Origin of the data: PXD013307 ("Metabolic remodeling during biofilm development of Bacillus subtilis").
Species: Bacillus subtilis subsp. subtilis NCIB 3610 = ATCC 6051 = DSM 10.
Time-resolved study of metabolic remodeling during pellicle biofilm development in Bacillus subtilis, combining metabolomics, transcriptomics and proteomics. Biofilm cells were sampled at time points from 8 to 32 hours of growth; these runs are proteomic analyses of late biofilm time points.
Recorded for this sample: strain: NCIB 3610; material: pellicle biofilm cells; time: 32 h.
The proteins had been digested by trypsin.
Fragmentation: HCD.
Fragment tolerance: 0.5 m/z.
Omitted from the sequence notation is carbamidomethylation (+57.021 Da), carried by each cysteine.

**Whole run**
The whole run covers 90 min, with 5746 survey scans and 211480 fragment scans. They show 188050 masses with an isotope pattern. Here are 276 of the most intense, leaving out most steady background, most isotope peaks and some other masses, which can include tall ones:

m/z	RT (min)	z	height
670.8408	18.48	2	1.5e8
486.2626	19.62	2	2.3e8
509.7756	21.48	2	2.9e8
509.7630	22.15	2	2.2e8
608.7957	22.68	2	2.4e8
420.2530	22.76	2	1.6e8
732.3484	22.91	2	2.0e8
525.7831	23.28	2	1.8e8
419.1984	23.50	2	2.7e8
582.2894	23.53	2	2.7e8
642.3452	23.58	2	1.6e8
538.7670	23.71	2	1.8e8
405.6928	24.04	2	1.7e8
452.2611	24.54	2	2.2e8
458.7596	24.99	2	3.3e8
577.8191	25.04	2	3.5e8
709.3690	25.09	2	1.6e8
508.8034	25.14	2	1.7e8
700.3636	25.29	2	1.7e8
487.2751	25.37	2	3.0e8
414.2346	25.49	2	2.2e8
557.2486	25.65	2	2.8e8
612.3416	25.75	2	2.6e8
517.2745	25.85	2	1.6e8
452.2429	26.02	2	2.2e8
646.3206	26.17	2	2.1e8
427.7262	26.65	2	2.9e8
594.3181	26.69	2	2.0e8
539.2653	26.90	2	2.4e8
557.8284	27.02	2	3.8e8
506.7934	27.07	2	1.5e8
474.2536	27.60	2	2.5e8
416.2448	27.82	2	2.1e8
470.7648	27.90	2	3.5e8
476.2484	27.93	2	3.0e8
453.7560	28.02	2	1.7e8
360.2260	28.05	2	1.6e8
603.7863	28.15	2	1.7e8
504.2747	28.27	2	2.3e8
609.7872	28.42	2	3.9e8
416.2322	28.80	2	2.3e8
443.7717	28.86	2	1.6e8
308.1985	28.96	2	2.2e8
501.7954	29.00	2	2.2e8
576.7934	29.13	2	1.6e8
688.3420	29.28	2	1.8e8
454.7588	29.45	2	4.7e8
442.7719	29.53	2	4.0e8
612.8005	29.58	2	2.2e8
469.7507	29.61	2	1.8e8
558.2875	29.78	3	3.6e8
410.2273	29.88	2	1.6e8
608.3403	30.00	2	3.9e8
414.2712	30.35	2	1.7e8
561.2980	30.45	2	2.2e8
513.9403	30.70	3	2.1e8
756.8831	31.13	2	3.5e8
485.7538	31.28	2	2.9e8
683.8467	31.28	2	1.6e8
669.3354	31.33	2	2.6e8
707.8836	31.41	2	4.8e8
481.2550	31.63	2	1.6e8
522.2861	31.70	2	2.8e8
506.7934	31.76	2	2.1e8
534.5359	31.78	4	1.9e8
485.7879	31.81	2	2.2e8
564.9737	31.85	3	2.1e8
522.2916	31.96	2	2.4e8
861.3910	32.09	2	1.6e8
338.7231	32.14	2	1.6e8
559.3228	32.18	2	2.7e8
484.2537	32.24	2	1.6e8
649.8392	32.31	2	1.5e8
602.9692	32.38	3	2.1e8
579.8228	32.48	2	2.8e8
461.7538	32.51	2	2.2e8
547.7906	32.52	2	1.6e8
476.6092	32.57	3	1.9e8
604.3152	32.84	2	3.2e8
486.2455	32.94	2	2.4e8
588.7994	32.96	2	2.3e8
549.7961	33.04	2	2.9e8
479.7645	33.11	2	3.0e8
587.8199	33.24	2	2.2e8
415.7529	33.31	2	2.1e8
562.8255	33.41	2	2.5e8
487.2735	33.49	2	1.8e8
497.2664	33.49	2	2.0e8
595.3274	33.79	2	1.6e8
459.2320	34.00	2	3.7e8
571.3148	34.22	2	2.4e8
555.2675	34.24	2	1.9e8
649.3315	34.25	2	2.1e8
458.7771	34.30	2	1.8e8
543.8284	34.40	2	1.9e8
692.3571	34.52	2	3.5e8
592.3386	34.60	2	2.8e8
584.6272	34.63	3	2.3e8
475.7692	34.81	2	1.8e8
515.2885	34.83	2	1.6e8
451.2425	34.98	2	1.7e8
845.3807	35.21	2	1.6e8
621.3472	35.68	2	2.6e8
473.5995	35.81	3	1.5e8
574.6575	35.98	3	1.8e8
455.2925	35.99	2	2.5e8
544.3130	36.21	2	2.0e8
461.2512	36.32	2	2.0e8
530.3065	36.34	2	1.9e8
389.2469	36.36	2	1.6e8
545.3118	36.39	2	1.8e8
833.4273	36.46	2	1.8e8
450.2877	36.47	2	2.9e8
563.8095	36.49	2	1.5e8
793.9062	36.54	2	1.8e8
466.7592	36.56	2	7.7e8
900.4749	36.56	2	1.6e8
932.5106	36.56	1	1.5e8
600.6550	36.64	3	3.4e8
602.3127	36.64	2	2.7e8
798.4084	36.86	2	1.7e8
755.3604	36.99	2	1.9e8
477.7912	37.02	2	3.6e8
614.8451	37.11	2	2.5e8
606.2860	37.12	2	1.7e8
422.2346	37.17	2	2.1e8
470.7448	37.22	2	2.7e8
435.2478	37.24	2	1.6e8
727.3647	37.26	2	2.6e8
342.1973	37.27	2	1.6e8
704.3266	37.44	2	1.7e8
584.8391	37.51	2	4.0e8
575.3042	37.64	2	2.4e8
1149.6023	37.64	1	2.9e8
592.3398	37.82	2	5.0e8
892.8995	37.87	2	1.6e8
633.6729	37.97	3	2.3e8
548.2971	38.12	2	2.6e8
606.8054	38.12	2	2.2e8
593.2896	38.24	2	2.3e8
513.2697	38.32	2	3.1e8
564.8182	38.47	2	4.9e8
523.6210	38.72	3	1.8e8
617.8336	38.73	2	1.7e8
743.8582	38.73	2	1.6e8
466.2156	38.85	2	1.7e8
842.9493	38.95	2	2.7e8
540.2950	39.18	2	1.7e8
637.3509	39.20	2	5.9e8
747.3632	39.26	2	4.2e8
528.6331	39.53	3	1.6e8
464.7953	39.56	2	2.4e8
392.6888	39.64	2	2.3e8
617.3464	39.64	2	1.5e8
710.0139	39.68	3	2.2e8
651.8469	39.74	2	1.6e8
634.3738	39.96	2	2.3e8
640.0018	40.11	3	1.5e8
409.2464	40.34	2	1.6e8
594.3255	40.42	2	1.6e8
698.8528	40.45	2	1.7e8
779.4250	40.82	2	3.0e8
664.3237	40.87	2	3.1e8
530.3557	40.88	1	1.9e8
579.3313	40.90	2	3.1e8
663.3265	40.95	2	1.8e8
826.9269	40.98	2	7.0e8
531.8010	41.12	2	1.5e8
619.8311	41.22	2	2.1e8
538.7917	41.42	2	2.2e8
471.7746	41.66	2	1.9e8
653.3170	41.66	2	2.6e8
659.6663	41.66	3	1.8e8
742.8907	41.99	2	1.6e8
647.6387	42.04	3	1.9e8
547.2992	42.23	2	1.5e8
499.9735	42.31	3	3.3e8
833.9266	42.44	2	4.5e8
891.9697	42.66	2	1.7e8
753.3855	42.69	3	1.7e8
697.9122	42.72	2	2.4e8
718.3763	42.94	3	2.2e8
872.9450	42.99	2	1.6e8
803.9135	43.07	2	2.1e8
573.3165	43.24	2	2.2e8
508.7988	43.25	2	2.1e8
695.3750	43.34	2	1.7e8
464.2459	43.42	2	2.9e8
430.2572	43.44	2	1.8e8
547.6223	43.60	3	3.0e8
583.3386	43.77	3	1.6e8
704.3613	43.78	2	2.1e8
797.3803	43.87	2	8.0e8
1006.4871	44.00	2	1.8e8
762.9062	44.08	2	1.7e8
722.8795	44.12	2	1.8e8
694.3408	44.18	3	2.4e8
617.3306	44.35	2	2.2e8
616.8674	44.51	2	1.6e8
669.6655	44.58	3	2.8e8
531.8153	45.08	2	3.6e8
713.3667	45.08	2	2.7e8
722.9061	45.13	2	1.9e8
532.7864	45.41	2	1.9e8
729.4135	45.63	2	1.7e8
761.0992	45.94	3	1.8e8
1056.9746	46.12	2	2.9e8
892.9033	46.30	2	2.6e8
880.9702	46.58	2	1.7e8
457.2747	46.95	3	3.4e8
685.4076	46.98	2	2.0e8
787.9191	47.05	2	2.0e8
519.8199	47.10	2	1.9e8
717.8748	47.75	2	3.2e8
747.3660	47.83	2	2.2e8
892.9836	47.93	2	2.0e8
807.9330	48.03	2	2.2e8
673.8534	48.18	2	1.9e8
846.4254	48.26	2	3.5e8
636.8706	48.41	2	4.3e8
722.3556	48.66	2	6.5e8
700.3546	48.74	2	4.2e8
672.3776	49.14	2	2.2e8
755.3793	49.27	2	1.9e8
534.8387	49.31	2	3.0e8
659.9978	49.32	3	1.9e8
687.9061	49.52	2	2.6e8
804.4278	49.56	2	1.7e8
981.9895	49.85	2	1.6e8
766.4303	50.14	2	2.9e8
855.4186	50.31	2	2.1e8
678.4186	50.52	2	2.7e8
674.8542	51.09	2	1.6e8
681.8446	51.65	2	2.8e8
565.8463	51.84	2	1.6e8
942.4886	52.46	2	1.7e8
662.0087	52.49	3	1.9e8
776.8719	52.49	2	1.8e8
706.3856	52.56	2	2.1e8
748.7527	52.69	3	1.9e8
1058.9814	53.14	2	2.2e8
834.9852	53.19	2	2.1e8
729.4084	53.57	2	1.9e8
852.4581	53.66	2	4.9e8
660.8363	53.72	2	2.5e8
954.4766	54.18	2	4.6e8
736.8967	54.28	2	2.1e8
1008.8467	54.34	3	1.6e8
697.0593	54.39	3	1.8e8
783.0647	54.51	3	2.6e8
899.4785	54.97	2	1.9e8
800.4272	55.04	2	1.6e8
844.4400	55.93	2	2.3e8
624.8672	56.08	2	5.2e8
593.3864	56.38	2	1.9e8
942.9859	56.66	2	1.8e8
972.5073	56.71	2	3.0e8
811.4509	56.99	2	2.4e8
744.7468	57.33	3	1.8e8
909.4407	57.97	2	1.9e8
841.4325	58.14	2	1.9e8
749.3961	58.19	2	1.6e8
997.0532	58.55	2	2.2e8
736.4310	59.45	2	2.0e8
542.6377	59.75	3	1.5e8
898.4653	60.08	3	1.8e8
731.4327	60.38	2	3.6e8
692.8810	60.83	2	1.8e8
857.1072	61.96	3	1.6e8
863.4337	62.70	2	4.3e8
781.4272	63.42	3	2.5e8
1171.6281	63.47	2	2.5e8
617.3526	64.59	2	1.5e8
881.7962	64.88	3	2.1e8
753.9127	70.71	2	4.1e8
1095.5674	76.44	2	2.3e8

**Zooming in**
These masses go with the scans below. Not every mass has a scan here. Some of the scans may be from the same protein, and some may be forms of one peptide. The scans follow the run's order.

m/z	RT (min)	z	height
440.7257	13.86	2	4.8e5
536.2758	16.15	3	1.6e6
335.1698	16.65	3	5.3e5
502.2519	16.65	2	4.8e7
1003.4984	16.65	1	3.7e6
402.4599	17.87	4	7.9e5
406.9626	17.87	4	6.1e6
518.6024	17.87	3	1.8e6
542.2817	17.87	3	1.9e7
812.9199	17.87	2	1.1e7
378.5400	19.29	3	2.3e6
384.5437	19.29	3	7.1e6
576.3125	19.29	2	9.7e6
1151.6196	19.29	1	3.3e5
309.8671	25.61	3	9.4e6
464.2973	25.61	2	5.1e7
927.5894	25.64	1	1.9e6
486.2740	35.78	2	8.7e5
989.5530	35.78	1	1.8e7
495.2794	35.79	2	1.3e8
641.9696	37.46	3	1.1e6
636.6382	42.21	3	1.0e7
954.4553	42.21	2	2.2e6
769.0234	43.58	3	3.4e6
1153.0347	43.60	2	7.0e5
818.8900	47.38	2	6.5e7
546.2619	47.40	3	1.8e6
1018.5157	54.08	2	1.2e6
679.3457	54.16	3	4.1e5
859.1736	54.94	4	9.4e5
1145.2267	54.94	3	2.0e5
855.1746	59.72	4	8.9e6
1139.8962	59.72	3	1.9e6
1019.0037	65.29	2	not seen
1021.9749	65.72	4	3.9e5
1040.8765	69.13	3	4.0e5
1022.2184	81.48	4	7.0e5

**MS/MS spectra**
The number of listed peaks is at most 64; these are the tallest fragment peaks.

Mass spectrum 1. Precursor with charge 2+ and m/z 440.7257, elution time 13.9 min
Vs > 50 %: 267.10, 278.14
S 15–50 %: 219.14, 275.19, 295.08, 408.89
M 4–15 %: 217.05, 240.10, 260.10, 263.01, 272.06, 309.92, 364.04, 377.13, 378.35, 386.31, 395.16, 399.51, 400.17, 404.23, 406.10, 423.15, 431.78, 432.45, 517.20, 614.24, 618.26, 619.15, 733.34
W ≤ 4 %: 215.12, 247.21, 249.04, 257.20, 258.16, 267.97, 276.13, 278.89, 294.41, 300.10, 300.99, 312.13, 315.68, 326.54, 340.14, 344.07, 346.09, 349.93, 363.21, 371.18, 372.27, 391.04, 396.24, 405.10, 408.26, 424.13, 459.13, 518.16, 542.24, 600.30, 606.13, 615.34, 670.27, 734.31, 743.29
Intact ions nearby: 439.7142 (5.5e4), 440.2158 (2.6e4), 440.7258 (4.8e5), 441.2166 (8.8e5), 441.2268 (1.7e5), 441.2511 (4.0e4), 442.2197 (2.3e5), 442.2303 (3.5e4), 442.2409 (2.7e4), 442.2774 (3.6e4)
Assigned peaks: y2 at 275.19 | y3 at 404.23 | y4 at 517.20 | y5 at 618.26 | y6 at 733.34 | b2 at 263.01 | b3 at 364.04 | b5 at 606.13 | b6 at 734.31 | y5-H2O at 600.30 | b3-H2O at 346.09 | b4-H2O at 459.13 | prec-H2O^2 at 431.78 | y3+i at 405.10 | y4+i at 518.16 | y5+i at 619.15
Rank 1: M(ox)DTIEKK
Conf.: firm
Competing matches: n/a

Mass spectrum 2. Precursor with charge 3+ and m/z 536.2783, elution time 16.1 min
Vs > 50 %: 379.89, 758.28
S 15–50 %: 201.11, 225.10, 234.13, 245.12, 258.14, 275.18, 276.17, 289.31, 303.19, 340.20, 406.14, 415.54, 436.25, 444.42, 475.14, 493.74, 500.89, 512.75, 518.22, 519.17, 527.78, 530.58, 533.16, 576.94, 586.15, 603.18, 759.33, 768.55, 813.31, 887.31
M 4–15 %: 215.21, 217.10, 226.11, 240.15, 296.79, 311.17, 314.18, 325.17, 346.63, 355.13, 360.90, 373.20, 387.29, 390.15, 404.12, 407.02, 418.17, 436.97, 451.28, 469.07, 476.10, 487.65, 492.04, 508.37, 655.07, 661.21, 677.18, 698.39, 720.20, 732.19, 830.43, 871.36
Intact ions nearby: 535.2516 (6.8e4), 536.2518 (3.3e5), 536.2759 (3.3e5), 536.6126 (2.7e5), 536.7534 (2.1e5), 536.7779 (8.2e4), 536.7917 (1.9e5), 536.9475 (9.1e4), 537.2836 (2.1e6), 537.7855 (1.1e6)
Assigned peaks: y2 at 234.13 | y4 at 492.04 | y6 at 677.18 | y8^2 at 444.42 | y10^2 at 508.37 | y11^2 at 576.94 | y13^2 at 655.07 | y14^2 at 698.39 | y15^3 at 493.74 | y16^2 at 768.55 | b8^2 at 325.17 | b9 at 720.20 | b9^2 at 360.90 | b7^2 or y8^3 at 296.79 | prec-H2O^3 at 530.58
Rank 1: AGT(-h2o)SGVHGAPLGKEESK
Conf.: fair
Competing matches: AGTS(-h2o)GVHGAPLGKEESK (speculative)
These differ only in where the modification sits.

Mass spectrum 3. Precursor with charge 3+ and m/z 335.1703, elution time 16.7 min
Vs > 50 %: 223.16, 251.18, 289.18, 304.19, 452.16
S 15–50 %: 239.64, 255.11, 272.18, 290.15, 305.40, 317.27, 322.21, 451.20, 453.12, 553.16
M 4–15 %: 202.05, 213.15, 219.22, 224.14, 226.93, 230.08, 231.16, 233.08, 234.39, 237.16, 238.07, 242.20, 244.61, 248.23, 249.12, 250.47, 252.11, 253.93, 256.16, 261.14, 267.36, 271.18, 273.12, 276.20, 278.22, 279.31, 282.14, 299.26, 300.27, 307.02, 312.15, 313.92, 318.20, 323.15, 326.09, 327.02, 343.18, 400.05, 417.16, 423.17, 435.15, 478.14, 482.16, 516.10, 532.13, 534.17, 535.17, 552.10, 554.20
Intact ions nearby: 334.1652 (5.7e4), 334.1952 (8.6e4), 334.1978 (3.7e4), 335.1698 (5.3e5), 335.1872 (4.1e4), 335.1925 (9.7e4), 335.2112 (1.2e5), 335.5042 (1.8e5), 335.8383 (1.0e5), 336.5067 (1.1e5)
Assigned peaks: y2 at 289.18 | y3 at 452.16 | y4 at 553.16 | b2 at 251.18 | b3 at 322.21 | b4 at 451.20 | y2-H2O at 271.18 | b2-H2O at 233.08 | b3-H2O at 304.19 | a2 at 223.16 | y3+i at 453.12 | y4+i at 554.20
Rank 1: HLAETYNR
Conf.: firm
Competing matches: n/a

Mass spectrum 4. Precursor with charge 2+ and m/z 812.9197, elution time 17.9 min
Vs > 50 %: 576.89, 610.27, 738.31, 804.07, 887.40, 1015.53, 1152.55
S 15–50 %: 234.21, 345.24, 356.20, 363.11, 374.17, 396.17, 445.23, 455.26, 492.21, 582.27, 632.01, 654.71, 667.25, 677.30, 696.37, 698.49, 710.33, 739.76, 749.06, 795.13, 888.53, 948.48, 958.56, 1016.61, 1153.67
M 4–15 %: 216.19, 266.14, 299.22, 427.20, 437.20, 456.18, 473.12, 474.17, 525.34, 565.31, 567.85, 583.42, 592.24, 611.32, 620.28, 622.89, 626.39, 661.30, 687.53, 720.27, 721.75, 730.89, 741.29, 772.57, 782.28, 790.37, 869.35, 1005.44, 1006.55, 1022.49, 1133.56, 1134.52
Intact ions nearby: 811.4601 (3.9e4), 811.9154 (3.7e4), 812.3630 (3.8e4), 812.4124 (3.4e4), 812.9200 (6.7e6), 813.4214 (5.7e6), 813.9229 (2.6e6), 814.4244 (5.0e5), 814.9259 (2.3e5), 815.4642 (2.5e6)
Assigned peaks: y2 at 234.21 | y3 at 363.11 | y4 at 492.21 | y5 at 620.28 | y6 at 677.30 | y7 at 790.37 | y8 at 887.40 | y9 at 958.56 | y10 at 1015.53 | y11 at 1152.55 | y11^2 at 576.89 | y12^2 at 626.39 | y13^2 at 654.71 | y14^2 at 698.49 | y15^2 at 749.06 | b5 at 374.17 | b6 at 473.12 | b7 at 610.27 | b8 at 667.25 | b9 at 738.31 | b11 at 948.48 | b12 at 1005.44 | b13 at 1133.56 | y4-H2O at 474.17 | b5-H2O at 356.20 | b6-H2O at 455.26 | b7-H2O at 592.24 | b9-H2O at 720.27 | a6 at 445.23 | a7 at 582.27 | a9 at 710.33 | b16^2 or y15-H2O^2 at 739.76 | prec-H2O^2 at 804.07 | b7+i at 611.32 | y8+i at 888.53 | b12+i at 1006.55 | y10+i at 1016.61 | y11+i at 1153.67
Rank 1: AGTSGVHGAPLGKEESK
Conf.: firm
Competing matches: n/a

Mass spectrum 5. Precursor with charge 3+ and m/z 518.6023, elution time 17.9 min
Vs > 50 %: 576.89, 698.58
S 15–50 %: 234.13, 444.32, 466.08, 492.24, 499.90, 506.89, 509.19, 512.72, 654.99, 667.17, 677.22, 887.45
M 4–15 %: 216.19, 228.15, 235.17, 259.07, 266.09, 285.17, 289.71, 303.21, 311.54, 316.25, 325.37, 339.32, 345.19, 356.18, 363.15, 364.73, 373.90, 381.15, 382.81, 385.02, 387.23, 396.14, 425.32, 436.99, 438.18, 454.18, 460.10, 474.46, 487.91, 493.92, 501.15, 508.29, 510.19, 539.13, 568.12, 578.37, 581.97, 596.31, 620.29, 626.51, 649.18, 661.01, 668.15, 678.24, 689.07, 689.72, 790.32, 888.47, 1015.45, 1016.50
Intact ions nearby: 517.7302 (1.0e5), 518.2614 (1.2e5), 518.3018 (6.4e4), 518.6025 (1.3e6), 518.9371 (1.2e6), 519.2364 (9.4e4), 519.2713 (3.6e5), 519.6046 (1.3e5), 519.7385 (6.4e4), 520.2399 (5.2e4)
Relative to scan 4, the neutral mass is about 71.04 Da lighter. The two peak together, so the shorter may have broken off the longer in the ion source. Recurring here: scan 4's y6, y7, y8, y10, y11^2, y12^2, y13^2 and y14^2. Shifted by that mass: scan 4's b5 to 303.21 (b4 here), b7 to 539.13 (b6 here), b9 to 667.17 (b8 here).
Assigned peaks: y2 at 234.13 | y3 at 363.15 | y4 at 492.24 | y5 at 620.29 | y6 at 677.22 | y7 at 790.32 | y8 at 887.45 | y8^2 at 444.32 | y10 at 1015.45 | y10^2 at 508.29 | y11^2 at 576.89 | y11^3 at 385.02 | y12^2 at 626.51 | y13^2 at 654.99 | y13^3 at 436.99 | y14^2 at 698.58 | y14^3 at 466.08 | b4 at 303.21 | b6 at 539.13 | b8 at 667.17 | b9^2 at 382.81 | b14^2 at 661.01 | y3-H2O at 345.19 | b8-H2O^2 at 325.37 | b9-H2O^2 at 373.90 | y6^2 or y10^3 at 339.32 | prec-H2O^3 at 512.72 | b8+i at 668.15 | y6+i at 678.24 | y8+i at 888.47 | y10+i at 1016.50
Rank 1: GTSGVHGAPLGKEESK
Conf.: firm
Competing matches: n/a

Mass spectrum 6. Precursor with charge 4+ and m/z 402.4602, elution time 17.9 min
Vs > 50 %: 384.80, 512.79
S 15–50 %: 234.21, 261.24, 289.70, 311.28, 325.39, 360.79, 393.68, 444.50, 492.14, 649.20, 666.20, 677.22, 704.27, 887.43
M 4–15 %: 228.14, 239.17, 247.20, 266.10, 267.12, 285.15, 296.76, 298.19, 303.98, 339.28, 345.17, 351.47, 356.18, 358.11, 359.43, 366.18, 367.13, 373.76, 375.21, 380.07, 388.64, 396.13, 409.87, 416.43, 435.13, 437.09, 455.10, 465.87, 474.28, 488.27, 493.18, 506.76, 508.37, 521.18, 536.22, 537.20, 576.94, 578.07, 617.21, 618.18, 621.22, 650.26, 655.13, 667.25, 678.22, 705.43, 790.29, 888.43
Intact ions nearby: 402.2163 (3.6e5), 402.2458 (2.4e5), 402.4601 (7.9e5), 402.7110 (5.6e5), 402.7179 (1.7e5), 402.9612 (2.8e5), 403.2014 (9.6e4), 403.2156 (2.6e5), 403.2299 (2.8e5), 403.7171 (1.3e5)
Against scan 4, the neutral mass is about 18.01 Da lighter. Recurring here: scan 4's y2, y4, y6, y7, y8 and y11^2. Moved by the same mass: scan 4's b5 to 356.18, b6 to 455.10, b8 to 649.20.
Assigned peaks: y2 at 234.21 | y4 at 492.14 | y6 at 677.22 | y7 at 790.29 | y8 at 887.43 | y8^2 at 444.50 | y10^2 at 508.37 | y11^2 at 576.94 | y11^3 at 384.80 | y16^3 at 512.79 | b5 at 356.18 | b6 at 455.10 | b8 at 649.20 | b8^2 at 325.39 | b9^2 at 360.79 | b11^2 at 465.87 | y3-H2O at 345.17 | b7^2 or y8^3 at 296.76 | y4+i at 493.18 | b8+i at 650.26 | y6+i at 678.22 | y8+i at 888.43
Rank 1: AGT(-h2o)SGVHGAPLGKEESK
Conf.: tentative
Competing matches: AGTS(-h2o)GVHGAPLGKEESK (speculative)
These differ only in where the modification sits.

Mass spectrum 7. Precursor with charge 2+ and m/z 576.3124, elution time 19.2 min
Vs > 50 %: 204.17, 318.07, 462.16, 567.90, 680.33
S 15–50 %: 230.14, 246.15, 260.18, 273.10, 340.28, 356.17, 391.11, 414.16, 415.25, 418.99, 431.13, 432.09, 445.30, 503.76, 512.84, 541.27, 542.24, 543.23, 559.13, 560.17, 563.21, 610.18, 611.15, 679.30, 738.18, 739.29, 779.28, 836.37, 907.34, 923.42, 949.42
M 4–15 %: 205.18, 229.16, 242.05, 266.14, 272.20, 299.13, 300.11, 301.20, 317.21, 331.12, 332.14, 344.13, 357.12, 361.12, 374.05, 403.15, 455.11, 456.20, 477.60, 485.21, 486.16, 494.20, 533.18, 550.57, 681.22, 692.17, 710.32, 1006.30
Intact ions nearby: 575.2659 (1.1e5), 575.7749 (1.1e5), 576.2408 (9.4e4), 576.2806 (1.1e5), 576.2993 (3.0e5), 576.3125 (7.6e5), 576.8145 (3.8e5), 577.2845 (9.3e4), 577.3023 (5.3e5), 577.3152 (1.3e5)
Compared with scan 4, the neutral mass is about 473.21 Da lighter. The peaks in common include that scan's b5, b7 and b9. Moved by the same mass: scan 4's y6 to 204.17 (y2 here), y8 to 414.16 (y4 here), y9 to 485.21 (y5 here), y10 to 542.24 (y6 here), y11 to 679.30 (y7 here).
Assigned peaks: y2 at 204.17 | y4 at 414.16 | y5 at 485.21 | y6 at 542.24 | y7 at 679.30 | y7^2 at 340.28 | y10^2 at 462.16 | y12^2 at 541.27 | b3 at 230.14 | b5 at 374.05 | b7 at 610.18 | b9 at 738.18 | b5-H2O at 356.17 | b6-H2O at 455.11 | a9 at 710.32 | y3-H2O or b4-H2O at 299.13 | y3 or b4 at 317.21
Rank 1: AGTSGVHGAPLGK
Conf.: firm
Competing matches: n/a

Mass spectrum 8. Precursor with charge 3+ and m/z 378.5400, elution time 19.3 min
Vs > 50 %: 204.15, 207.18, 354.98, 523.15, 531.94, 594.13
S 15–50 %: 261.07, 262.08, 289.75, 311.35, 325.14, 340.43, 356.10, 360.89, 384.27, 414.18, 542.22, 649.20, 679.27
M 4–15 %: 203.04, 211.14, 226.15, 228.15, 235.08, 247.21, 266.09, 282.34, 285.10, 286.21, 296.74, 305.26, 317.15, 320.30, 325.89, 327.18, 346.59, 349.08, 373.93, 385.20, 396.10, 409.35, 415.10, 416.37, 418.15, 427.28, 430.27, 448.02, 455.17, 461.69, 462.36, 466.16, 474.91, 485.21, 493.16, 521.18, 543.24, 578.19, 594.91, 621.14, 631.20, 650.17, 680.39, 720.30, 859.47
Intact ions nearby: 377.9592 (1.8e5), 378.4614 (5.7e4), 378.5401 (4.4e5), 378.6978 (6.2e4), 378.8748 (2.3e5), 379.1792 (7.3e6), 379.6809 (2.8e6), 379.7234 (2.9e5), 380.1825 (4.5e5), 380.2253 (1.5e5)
Compared with scan 7, this peptide measures about 18.01 Da lighter. Recurring here: scan 7's y2, y4, y5, y6, y7, y7^2 and y10^2. Moved by the same mass, divided by the ion's charge: that scan's b9 to 720.30, y12^2 to 531.94.
Assigned peaks: y2 at 204.15 | y3 at 317.15 | y4 at 414.18 | y5 at 485.21 | y6 at 542.22 | y7 at 679.27 | y7^2 at 340.43 | y9^2 at 418.15 | y10^2 at 461.69 | y12^2 at 531.94 | y12^3 at 354.98 | b6 at 455.17 | b6^2 at 228.15 | b7^2 at 296.74 | b8 at 649.20 | b8^2 at 325.14 | b9 at 720.30 | b9^2 at 360.89 | b10^2 at 409.35 | y4-H2O at 396.10 | b8-H2O at 631.20 | y4+i at 415.10 | y6+i at 543.24 | b8+i at 650.17 | y7+i at 680.39
Rank 1: AGT(-h2o)SGVHGAPLGK
Conf.: fair
Competing matches: AGTS(-h2o)GVHGAPLGK (speculative)
These differ only in where the modification sits.

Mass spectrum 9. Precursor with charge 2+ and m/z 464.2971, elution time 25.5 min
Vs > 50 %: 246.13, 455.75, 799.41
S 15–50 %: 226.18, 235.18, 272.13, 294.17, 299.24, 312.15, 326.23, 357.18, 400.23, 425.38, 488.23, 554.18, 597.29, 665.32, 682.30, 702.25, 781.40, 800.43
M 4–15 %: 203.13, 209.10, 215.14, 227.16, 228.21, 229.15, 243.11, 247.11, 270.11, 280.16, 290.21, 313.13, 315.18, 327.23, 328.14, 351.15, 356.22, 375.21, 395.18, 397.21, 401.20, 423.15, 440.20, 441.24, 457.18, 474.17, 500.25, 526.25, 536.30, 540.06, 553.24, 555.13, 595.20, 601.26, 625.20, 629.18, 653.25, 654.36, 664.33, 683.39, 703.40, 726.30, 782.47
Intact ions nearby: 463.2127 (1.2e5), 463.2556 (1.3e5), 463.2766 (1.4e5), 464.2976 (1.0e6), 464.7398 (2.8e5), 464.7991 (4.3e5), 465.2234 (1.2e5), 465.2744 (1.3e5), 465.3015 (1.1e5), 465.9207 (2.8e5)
Assigned peaks: y2 at 246.13 | y3 at 375.21 | y4 at 488.23 | y5 at 601.26 | y6 at 702.25 | y7 at 799.41 | y7^2 at 400.23 | b2 at 226.18 | b4 at 440.20 | b5 at 553.24 | b6 at 682.30 | b7 at 781.40 | y3-H2O at 357.18 | b2-NH3 at 209.10 | b4-NH3 at 423.15 | b5-NH3 at 536.30 | b6-H2O at 664.33 | b6-NH3 at 665.32 | b6+i at 683.39 | y6+i at 703.40 | y7+i at 800.43
Rank 1: KPTLIEVK
Conf.: firm
Competing matches: n/a

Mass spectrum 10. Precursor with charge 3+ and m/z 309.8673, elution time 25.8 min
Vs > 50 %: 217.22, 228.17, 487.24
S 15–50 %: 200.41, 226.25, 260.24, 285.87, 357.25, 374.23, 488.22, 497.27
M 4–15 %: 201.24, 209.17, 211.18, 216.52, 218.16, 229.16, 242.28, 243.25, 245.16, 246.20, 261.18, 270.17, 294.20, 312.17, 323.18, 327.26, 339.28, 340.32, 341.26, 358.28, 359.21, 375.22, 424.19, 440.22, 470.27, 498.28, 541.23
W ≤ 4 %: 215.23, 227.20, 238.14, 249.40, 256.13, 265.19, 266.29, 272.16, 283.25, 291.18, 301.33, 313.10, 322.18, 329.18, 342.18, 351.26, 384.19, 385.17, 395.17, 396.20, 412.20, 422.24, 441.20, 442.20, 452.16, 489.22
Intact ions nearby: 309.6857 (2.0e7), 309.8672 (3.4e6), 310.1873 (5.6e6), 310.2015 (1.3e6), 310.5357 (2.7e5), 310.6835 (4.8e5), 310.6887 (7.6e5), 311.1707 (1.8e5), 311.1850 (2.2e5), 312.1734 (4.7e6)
Same neutral mass as scan 9, at another charge and at about the same time. The peaks in common include that scan's b2, b4 and y2.
Assigned peaks: y2 at 246.20 | b2 at 226.25 | b3 at 327.26 | b4 at 440.22 | y2-H2O at 228.17 | b4+i at 441.20
Rank 1: KPTLIEVK
Conf.: good
Competing matches: n/a

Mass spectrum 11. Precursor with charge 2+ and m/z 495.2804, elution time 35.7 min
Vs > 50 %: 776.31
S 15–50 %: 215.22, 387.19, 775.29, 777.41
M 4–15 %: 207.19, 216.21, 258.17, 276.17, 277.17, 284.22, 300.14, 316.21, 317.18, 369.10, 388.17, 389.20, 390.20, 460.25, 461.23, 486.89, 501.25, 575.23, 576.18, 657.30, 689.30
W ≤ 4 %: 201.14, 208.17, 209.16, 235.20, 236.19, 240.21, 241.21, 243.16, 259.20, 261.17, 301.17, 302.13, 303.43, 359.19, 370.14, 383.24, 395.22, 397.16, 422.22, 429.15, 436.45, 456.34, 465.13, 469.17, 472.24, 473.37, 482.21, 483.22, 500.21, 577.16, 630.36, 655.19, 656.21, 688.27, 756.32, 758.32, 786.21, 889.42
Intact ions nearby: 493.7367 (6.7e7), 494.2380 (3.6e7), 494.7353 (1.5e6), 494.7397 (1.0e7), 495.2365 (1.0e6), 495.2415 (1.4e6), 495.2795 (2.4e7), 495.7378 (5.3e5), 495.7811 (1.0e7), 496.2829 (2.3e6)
Assigned peaks: y2 at 276.17 | y3 at 389.20 | y4 at 460.25 | y5 at 575.23 | y6 at 688.27 | y7 at 775.29 | b2 at 215.22 | b3 at 302.13 | y2-H2O at 258.17 | y7-NH3 at 758.32 | b3-H2O at 284.22 | a4 at 387.19
Rank 1: TLSIDAIEK
Conf.: firm
Competing matches: n/a

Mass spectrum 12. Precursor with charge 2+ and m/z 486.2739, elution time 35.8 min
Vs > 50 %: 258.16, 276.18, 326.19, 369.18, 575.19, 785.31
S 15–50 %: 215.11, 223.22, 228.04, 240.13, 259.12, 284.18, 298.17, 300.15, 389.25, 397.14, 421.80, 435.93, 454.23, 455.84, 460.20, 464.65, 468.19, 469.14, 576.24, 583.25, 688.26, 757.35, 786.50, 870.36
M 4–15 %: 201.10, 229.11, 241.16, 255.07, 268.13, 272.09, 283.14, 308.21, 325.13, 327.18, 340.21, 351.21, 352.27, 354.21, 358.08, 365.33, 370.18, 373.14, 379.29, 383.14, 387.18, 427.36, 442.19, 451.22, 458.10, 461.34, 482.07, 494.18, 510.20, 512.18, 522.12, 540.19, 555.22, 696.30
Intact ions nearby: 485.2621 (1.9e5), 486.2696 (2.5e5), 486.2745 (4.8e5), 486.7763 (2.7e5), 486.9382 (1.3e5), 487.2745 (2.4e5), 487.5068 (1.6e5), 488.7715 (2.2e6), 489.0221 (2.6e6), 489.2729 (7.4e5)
Compared with scan 11, this peptide measures about 18.01 Da lighter. The peaks in common include that scan's b2, y2, y3, y4, y5 and y6. Shifted by that mass: scan 11's b3 to 284.18, y7 to 757.35.
Assigned peaks: y2 at 276.18 | y3 at 389.25 | y4 at 460.20 | y5 at 575.19 | y6 at 688.26 | y7 at 757.35 | y8 at 870.36 | y8^2 at 435.93 | b2 at 215.11 | b3 at 284.18 | b4 at 397.14 | b5 at 512.18 | b6 at 583.25 | b7 at 696.30 | y4-H2O at 442.19 | b5-H2O at 494.18 | y7^2 or b4-H2O at 379.29 | y4+i at 461.34 | y5+i at 576.24
Rank 1: TLS(-h2o)IDAIEK
Conf.: good
Competing matches: n/a

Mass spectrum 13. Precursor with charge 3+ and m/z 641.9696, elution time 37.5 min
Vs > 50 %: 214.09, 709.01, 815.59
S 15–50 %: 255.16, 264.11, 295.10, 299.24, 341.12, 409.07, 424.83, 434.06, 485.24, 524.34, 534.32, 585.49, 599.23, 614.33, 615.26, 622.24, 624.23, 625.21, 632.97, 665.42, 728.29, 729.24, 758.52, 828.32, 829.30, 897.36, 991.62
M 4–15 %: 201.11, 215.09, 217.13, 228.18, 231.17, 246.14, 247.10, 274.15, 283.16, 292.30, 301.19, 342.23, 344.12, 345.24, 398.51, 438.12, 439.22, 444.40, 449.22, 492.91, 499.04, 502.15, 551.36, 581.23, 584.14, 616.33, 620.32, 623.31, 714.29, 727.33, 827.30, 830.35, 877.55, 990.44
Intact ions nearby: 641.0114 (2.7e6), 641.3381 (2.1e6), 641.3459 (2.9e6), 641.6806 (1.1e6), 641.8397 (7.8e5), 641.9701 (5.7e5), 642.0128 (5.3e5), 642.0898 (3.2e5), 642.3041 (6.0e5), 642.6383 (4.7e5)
Assigned peaks: y8^2 at 524.34 | y9^2 at 581.23 | y11^2 at 665.42 | y12^2 at 709.01 | y13^2 at 758.52 | y14^2 at 815.59 | b2 at 295.10 | b3 at 409.07
Rank 1: FM(ox)NVSPANPGWFNRDR
Conf.: good
Competing matches: n/a

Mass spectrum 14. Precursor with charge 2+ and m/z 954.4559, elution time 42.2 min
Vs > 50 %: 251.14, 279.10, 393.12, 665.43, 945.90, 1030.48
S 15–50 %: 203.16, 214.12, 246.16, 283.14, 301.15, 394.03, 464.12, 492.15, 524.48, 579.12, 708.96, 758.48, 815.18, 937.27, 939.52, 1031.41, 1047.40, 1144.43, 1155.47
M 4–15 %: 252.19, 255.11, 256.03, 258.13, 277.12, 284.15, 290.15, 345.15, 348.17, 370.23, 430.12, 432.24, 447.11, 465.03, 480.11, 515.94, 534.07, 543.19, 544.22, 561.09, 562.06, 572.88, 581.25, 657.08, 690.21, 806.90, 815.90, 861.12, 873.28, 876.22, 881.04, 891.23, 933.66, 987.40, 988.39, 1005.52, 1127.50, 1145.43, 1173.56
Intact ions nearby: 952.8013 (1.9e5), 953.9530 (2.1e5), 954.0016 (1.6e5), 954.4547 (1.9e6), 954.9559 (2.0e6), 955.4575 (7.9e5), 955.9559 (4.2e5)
Relative to scan 13, the neutral mass is about 15.99 Da lighter. Shared peaks include that scan's y8^2, y9^2, y11^2, y12^2 and y13^2. Moved by the same mass: that scan's b2 to 279.10, b3 to 393.12.
Assigned peaks: y2 at 290.15 | y8 at 1047.40 | y8^2 at 524.48 | y9^2 at 581.25 | y11^2 at 665.43 | y12^2 at 708.96 | y13^2 at 758.48 | y15^2 at 881.04 | b2 at 279.10 | b3 at 393.12 | b4 at 492.15 | b5 at 579.12 | y4-NH3 at 543.19 | y9-NH3 at 1144.43 | b5-H2O at 561.09 | a2 at 251.14 | a4 at 464.12 | a10 at 987.40 | b3+i at 394.03 | y9-NH3+i at 1145.43
Rank 1: FMNVSPANPGWFNRDR
Conf.: firm
Competing matches: n/a

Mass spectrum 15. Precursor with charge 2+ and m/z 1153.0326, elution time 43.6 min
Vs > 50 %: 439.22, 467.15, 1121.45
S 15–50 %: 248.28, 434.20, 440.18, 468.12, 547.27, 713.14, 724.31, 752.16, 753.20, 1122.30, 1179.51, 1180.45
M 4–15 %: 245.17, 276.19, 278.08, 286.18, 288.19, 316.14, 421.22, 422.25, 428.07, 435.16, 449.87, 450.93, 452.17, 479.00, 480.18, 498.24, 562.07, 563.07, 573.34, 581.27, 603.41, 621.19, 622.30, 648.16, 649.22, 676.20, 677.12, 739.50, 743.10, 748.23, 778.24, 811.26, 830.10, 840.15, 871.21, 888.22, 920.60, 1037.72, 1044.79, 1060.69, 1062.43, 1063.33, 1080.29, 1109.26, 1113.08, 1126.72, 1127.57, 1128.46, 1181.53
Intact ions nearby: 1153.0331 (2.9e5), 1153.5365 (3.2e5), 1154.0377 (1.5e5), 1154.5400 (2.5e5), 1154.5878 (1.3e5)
Assigned peaks: y2 at 248.28 | y3 at 434.20 | y5 at 648.16 | y6 at 811.26 | y20^2 at 1060.69 | b5 at 467.15 | b7 at 621.19 | b8 at 752.16 | b13 at 1179.51 | y10-NH3 at 1180.45 | b7-H2O at 603.41 | a3 at 245.17 | a5 at 439.22 | a8 at 724.31 | y4 or b6-NH3 at 547.27 | y3+i at 435.16 | b5+i at 468.12 | y5+i at 649.22 | b8+i at 753.20 | y10-NH3+i at 1181.53
Rank 1: ANSGHPGMPMGAAPM(ox)AYTLWTK
Conf.: good
Competing matches: n/a

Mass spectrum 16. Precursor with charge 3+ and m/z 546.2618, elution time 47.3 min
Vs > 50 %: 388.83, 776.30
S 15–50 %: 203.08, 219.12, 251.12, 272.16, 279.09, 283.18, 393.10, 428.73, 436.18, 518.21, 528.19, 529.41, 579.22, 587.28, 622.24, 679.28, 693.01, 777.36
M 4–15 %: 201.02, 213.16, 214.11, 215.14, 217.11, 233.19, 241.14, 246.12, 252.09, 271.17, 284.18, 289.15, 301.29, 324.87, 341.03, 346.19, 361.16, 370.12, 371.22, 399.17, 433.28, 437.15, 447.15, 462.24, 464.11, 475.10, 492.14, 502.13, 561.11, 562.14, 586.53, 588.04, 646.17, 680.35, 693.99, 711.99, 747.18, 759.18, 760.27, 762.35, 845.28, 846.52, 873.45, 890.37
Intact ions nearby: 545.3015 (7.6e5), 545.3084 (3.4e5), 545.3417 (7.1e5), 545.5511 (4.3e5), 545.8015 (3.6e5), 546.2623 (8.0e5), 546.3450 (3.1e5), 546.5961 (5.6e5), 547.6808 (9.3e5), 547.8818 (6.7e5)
Against scan 14, the neutral mass is about 271.13 Da lighter. The peaks in common include that scan's b2, b3, b4 and b5. Moved by the same mass, divided by the ion's charge: that scan's y8 to 776.30 (y6 here), y8^2 to 388.83 (y6^2 here).
Assigned peaks: y2 at 289.15 | y3 at 436.18 | y4 at 622.24 | y5 at 679.28 | y6 at 776.30 | y6^2 at 388.83 | y7 at 890.37 | b2 at 279.09 | b3 at 393.10 | b4 at 492.14 | b5 at 579.22 | a2 at 251.12 | y3+i at 437.15 | y5+i at 680.35 | y6+i at 777.36
Rank 1: FMNVSPANPGWFNR
Conf.: firm
Competing matches: n/a

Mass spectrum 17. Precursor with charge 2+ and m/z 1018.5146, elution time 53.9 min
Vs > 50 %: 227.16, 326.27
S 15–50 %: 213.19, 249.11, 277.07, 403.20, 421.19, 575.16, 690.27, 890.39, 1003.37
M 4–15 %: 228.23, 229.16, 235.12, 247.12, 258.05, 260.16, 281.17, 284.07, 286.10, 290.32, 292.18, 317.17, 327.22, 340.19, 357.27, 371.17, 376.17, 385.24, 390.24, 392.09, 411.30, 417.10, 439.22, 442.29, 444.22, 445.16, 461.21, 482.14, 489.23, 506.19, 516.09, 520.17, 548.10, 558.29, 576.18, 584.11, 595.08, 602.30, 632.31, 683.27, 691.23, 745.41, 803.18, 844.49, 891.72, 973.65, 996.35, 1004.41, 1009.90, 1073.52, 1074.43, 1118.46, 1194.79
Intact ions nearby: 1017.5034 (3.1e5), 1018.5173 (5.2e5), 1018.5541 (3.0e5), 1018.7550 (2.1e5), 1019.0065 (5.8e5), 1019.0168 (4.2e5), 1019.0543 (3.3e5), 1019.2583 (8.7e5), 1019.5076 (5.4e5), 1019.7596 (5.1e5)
Assigned peaks: y3 at 403.20 | y5 at 575.16 | y6 at 690.27 | y8 at 890.39 | y9 at 1003.37 | y10 at 1118.46 | b2 at 227.16 | b3 at 326.27 | b4 at 439.22 | b5 at 602.30 | y3-H2O at 385.24 | y5-NH3 at 558.29 | b4-H2O at 421.19 | a4 at 411.30 | y5+i at 576.18 | y6+i at 691.23 | y9+i at 1004.41
Rank 1: LIVLYDSNDISLDGDLDR
Conf.: firm
Competing matches: n/a

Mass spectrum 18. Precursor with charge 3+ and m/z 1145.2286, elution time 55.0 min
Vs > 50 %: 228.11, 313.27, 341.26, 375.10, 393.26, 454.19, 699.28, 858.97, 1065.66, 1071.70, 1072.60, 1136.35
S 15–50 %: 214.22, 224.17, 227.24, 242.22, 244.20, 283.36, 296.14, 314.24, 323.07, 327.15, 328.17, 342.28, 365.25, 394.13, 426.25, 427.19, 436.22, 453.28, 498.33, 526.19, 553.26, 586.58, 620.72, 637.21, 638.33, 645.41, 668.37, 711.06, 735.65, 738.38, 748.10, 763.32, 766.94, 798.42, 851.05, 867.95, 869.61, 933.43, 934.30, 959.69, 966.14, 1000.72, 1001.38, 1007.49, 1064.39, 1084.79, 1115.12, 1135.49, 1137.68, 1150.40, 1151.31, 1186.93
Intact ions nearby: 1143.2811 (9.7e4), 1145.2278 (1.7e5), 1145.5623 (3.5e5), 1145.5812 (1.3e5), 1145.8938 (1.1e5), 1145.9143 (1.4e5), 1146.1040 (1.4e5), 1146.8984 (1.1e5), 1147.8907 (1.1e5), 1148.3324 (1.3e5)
Assigned peaks: y3 at 375.10 | y7 at 763.32 | y9 at 933.43 | y10 at 1064.39 | y11 at 1135.49 | y17^2 at 851.05 | y25^2 at 1186.93 | b21^2 at 1001.38 | a3 at 228.11 | y21-NH3^2 or y21-H2O^2 at 1007.49 | y9+i at 934.30
Rank 1: TPGHPEFGHTAGVDATTGPLGQGIAMAVGM(ox)AIAER
Conf.: good
Competing matches: n/a

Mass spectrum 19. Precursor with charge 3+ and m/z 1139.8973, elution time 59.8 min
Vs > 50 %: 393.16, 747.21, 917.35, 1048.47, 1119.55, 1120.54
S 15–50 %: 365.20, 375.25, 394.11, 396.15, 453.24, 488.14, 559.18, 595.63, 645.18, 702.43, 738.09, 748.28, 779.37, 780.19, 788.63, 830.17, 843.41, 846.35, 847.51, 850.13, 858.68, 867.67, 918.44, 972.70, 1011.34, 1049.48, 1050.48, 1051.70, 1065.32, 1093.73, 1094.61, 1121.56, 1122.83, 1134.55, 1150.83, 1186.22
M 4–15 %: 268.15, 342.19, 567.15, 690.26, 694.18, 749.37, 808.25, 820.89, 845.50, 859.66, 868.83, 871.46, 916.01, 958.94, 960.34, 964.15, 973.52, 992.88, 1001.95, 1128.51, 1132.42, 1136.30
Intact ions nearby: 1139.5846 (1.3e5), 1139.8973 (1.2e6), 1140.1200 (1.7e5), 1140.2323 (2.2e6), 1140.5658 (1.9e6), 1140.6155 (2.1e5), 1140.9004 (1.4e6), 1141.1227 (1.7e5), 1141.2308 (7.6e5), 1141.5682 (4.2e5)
Against scan 18, this peptide measures about 15.99 Da lighter. Shared peaks include that scan's y3. Moved by the same mass, divided by the ion's charge: that scan's y7 to 747.21, y9 to 917.35, y10 to 1048.47, y11 to 1119.55, y17^2 to 843.41.
Assigned peaks: y3 at 375.25 | y4 at 488.14 | y5 at 559.18 | y6 at 690.26 | y7 at 747.21 | y8 at 846.35 | y9 at 917.35 | y10 at 1048.47 | y11 at 1119.55 | y17^2 at 843.41 | y18^2 at 871.46 | b4 at 393.16 | b9 at 960.34 | b11 at 1132.42 | b14^2 at 702.43 | b18^2 at 867.67 | b19^2 at 916.01 | b23^2 at 1093.73 | b15^2 or y15^2 at 738.09 | y20^2 or b20^2 at 972.70 | b22^2 or y22^2 at 1065.32 | b4+i at 394.11 | y7+i at 748.28 | y9+i at 918.44 | y10+i at 1049.48 | y11+i at 1120.54
Rank 1: TPGHPEFGHTAGVDATTGPLGQGIAMAVGMAIAER
Conf.: firm
Competing matches: n/a

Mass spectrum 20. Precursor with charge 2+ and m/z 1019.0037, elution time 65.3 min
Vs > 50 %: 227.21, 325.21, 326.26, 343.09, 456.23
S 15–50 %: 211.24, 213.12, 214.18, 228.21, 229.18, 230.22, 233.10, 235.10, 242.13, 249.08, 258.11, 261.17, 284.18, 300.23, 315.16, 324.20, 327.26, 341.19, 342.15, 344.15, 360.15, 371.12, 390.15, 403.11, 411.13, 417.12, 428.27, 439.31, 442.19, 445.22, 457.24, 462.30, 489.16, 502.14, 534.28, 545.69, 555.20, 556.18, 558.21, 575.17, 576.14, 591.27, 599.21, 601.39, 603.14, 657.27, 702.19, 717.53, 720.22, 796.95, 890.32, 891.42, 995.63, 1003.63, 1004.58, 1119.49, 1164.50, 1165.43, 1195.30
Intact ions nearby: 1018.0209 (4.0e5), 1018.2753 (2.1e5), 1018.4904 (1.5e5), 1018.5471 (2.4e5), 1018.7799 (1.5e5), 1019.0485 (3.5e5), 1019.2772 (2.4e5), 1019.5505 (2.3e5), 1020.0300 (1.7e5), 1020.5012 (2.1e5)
Assigned peaks: y3 at 403.11 | y5 at 575.17 | y8 at 890.32 | y9 at 1003.63 | b2 at 227.21 | b3 at 326.26 | b4 at 439.31 | b6 at 717.53 | y5-NH3 at 558.21 | y5+i at 576.14 | y9+i at 1004.58
Rank 1: LIVLYDSN(deam)DISLDGDLDR
Conf.: tentative
Competing matches: n/a

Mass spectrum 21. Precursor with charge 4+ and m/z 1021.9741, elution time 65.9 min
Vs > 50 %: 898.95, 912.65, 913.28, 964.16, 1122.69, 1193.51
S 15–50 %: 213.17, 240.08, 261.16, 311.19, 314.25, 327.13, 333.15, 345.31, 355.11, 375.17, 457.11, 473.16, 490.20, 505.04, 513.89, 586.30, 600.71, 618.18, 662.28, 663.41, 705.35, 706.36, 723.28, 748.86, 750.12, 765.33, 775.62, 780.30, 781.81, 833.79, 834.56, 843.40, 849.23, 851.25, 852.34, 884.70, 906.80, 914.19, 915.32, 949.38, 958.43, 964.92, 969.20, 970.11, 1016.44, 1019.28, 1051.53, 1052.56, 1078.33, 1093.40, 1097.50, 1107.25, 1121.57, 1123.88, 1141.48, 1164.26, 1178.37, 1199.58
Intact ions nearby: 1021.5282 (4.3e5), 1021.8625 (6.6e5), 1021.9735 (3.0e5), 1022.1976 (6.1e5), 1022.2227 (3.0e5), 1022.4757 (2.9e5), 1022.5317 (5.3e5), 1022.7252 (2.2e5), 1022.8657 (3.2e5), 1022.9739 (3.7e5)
Assigned peaks: y3 at 345.31 | y4 at 473.16 | y5 at 586.30 | y6 at 723.28 | y7 at 780.30 | y8 at 851.25 | y10 at 1051.53 | y11 at 1122.69 | y12 at 1193.51 | y15^2 at 748.86 | y17^2 at 833.79 | y19^2 at 964.16 | y21^2 at 1078.33 | y23^2 at 1164.26 | y28^3 at 970.11 | b6 at 662.28 | b10 at 1178.37 | y3-H2O at 327.13 | y14^2 or y6-H2O at 705.35 | y8+i at 852.34 | y11+i at 1123.88
Rank 1: DSFNVVDHYTYSICGDGDLMEGISSEAASLAGHLQLGR
Conf.: firm
Competing matches: n/a

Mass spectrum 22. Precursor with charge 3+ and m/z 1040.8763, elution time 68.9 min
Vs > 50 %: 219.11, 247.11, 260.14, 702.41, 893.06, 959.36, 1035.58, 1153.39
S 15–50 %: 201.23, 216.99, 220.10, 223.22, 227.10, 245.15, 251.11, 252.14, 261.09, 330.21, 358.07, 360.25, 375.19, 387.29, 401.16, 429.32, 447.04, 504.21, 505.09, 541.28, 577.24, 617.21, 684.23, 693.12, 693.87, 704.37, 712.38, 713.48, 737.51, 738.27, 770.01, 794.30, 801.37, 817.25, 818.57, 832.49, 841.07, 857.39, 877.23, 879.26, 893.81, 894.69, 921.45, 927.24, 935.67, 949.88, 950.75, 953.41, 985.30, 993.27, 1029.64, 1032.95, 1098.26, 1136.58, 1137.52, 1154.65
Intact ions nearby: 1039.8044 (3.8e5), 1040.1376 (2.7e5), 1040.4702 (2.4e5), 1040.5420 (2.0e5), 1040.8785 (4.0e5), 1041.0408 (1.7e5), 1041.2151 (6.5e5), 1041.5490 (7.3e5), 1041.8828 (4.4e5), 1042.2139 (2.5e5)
Assigned peaks: y2 at 260.14 | y3 at 375.19 | y4 at 504.21 | y5 at 617.21 | y6 at 704.37 | y10 at 1136.58 | y13^2 at 737.51 | y14^2 at 794.30 | y26^3 at 921.45 | b2 at 247.11 | b3 at 360.25 | b7 at 712.38 | b12^2 at 577.24 | b14^2 at 702.41 | b17^2 at 893.06 | b18^2 at 949.88 | b19^2 at 993.27 | a2 at 219.11 | b7+i at 713.48 | y10+i at 1137.52
Rank 1: FVLSAGHGSALLYSMLHLSGFDLSIEDLK
Conf.: firm
Competing matches: n/a

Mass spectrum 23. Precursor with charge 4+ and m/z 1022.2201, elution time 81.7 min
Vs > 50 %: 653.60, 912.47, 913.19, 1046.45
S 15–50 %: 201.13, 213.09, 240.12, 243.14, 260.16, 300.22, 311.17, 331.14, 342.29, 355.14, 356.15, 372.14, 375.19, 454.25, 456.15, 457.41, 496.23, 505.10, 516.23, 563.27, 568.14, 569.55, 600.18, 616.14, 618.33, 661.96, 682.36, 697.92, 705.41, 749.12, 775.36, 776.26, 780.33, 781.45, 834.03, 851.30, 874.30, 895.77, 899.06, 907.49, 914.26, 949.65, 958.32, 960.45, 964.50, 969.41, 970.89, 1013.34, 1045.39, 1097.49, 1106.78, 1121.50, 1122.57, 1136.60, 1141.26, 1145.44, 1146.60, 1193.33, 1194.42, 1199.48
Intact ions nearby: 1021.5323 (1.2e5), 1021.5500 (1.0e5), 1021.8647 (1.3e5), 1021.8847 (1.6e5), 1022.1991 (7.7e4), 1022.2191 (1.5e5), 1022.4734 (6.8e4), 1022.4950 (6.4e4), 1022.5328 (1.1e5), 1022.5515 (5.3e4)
Assigned peaks: y7 at 780.33 | y9 at 964.50 | y11 at 1122.57 | y13^2 at 661.96 | y17^2 at 834.03 | y22^2 at 1106.78 | b5 at 563.27 | b20^2 at 1145.44 | y4-NH3 at 456.15 | y14^2 or y6-H2O at 705.41 | y8 or b14^2 at 851.30 | y7+i at 781.45
Rank 1: DSFNVVDHYTYSICGDGDLMEGISSEAASLAGHLQLGR with an M+1 precursor
Conf.: tentative
Competing matches: DSFN(deam)VVDHYTYSICGDGDLMEGISSEAASLAGHLQLGR (speculative)

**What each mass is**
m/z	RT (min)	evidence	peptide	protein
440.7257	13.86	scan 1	M(ox)DTIEKK	tkt
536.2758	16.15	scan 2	AGT(-h2o)SGVHGAPLGKEESK (site uncertain)	tkt
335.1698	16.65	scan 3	HLAETYNR	tkt
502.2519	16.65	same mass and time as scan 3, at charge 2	HLAETYNR	tkt
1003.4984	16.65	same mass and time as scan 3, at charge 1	HLAETYNR	tkt
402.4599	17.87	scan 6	AGT(-h2o)SGVHGAPLGKEESK (site uncertain)	tkt
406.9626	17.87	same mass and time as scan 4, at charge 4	AGTSGVHGAPLGKEESK	tkt
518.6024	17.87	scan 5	GTSGVHGAPLGKEESK	tkt
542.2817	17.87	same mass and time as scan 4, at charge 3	AGTSGVHGAPLGKEESK	tkt
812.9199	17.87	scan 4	AGTSGVHGAPLGKEESK	tkt
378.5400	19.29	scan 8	AGT(-h2o)SGVHGAPLGK (site uncertain)	tkt
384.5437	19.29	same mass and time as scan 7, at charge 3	AGTSGVHGAPLGK	tkt
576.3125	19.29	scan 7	AGTSGVHGAPLGK	tkt
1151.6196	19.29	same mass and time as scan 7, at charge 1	AGTSGVHGAPLGK	tkt
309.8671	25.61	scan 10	KPTLIEVK	tkt
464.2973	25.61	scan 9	KPTLIEVK	tkt
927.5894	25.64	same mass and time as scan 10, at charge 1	KPTLIEVK	tkt
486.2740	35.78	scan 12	TLS(-h2o)IDAIEK	tkt
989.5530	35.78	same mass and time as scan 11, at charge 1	TLSIDAIEK	tkt
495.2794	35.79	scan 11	TLSIDAIEK	tkt
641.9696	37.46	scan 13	FM(ox)NVSPANPGWFNRDR	tkt
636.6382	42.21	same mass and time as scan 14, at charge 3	FMNVSPANPGWFNRDR	tkt
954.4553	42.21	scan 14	FMNVSPANPGWFNRDR	tkt
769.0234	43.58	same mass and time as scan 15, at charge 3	ANSGHPGMPMGAAPM(ox)AYTLWTK	tkt
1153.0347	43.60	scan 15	ANSGHPGMPMGAAPM(ox)AYTLWTK	tkt
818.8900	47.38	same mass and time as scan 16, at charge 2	FMNVSPANPGWFNR	tkt
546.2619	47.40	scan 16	FMNVSPANPGWFNR	tkt
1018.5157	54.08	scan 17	LIVLYDSNDISLDGDLDR	tkt
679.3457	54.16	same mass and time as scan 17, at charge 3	LIVLYDSNDISLDGDLDR	tkt
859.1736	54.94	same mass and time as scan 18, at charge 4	TPGHPEFGHTAGVDATTGPLGQGIAMAVGM(ox)AIAER	tkt
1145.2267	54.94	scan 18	TPGHPEFGHTAGVDATTGPLGQGIAMAVGM(ox)AIAER	tkt
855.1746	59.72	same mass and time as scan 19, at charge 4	TPGHPEFGHTAGVDATTGPLGQGIAMAVGMAIAER	tkt
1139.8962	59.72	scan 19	TPGHPEFGHTAGVDATTGPLGQGIAMAVGMAIAER	tkt
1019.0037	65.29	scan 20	LIVLYDSN(deam)DISLDGDLDR (only a guess)	tkt, if the peptide is right
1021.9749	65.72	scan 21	DSFNVVDHYTYSICGDGDLMEGISSEAASLAGHLQLGR	tkt
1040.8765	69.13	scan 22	FVLSAGHGSALLYSMLHLSGFDLSIEDLK	tkt
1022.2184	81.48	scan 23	DSFNVVDHYTYSICGDGDLMEGISSEAASLAGHLQLGR with an M+1 precursor (only a guess)	tkt, if the peptide is right

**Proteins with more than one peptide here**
- Scans 1, 2, 3, 4, 5, 6, 7, 8, 9, 10, 11, 12, 13, 14, 15, 16, 17, 18, 19, 21 and 22: 14 peptides of Transketolase (tkt, P45694). These scans cover residues 1-7, 14-89, 98-196, 238-245 and 256-272 of its 667 residues. Scans 20 and 23 may belong here too.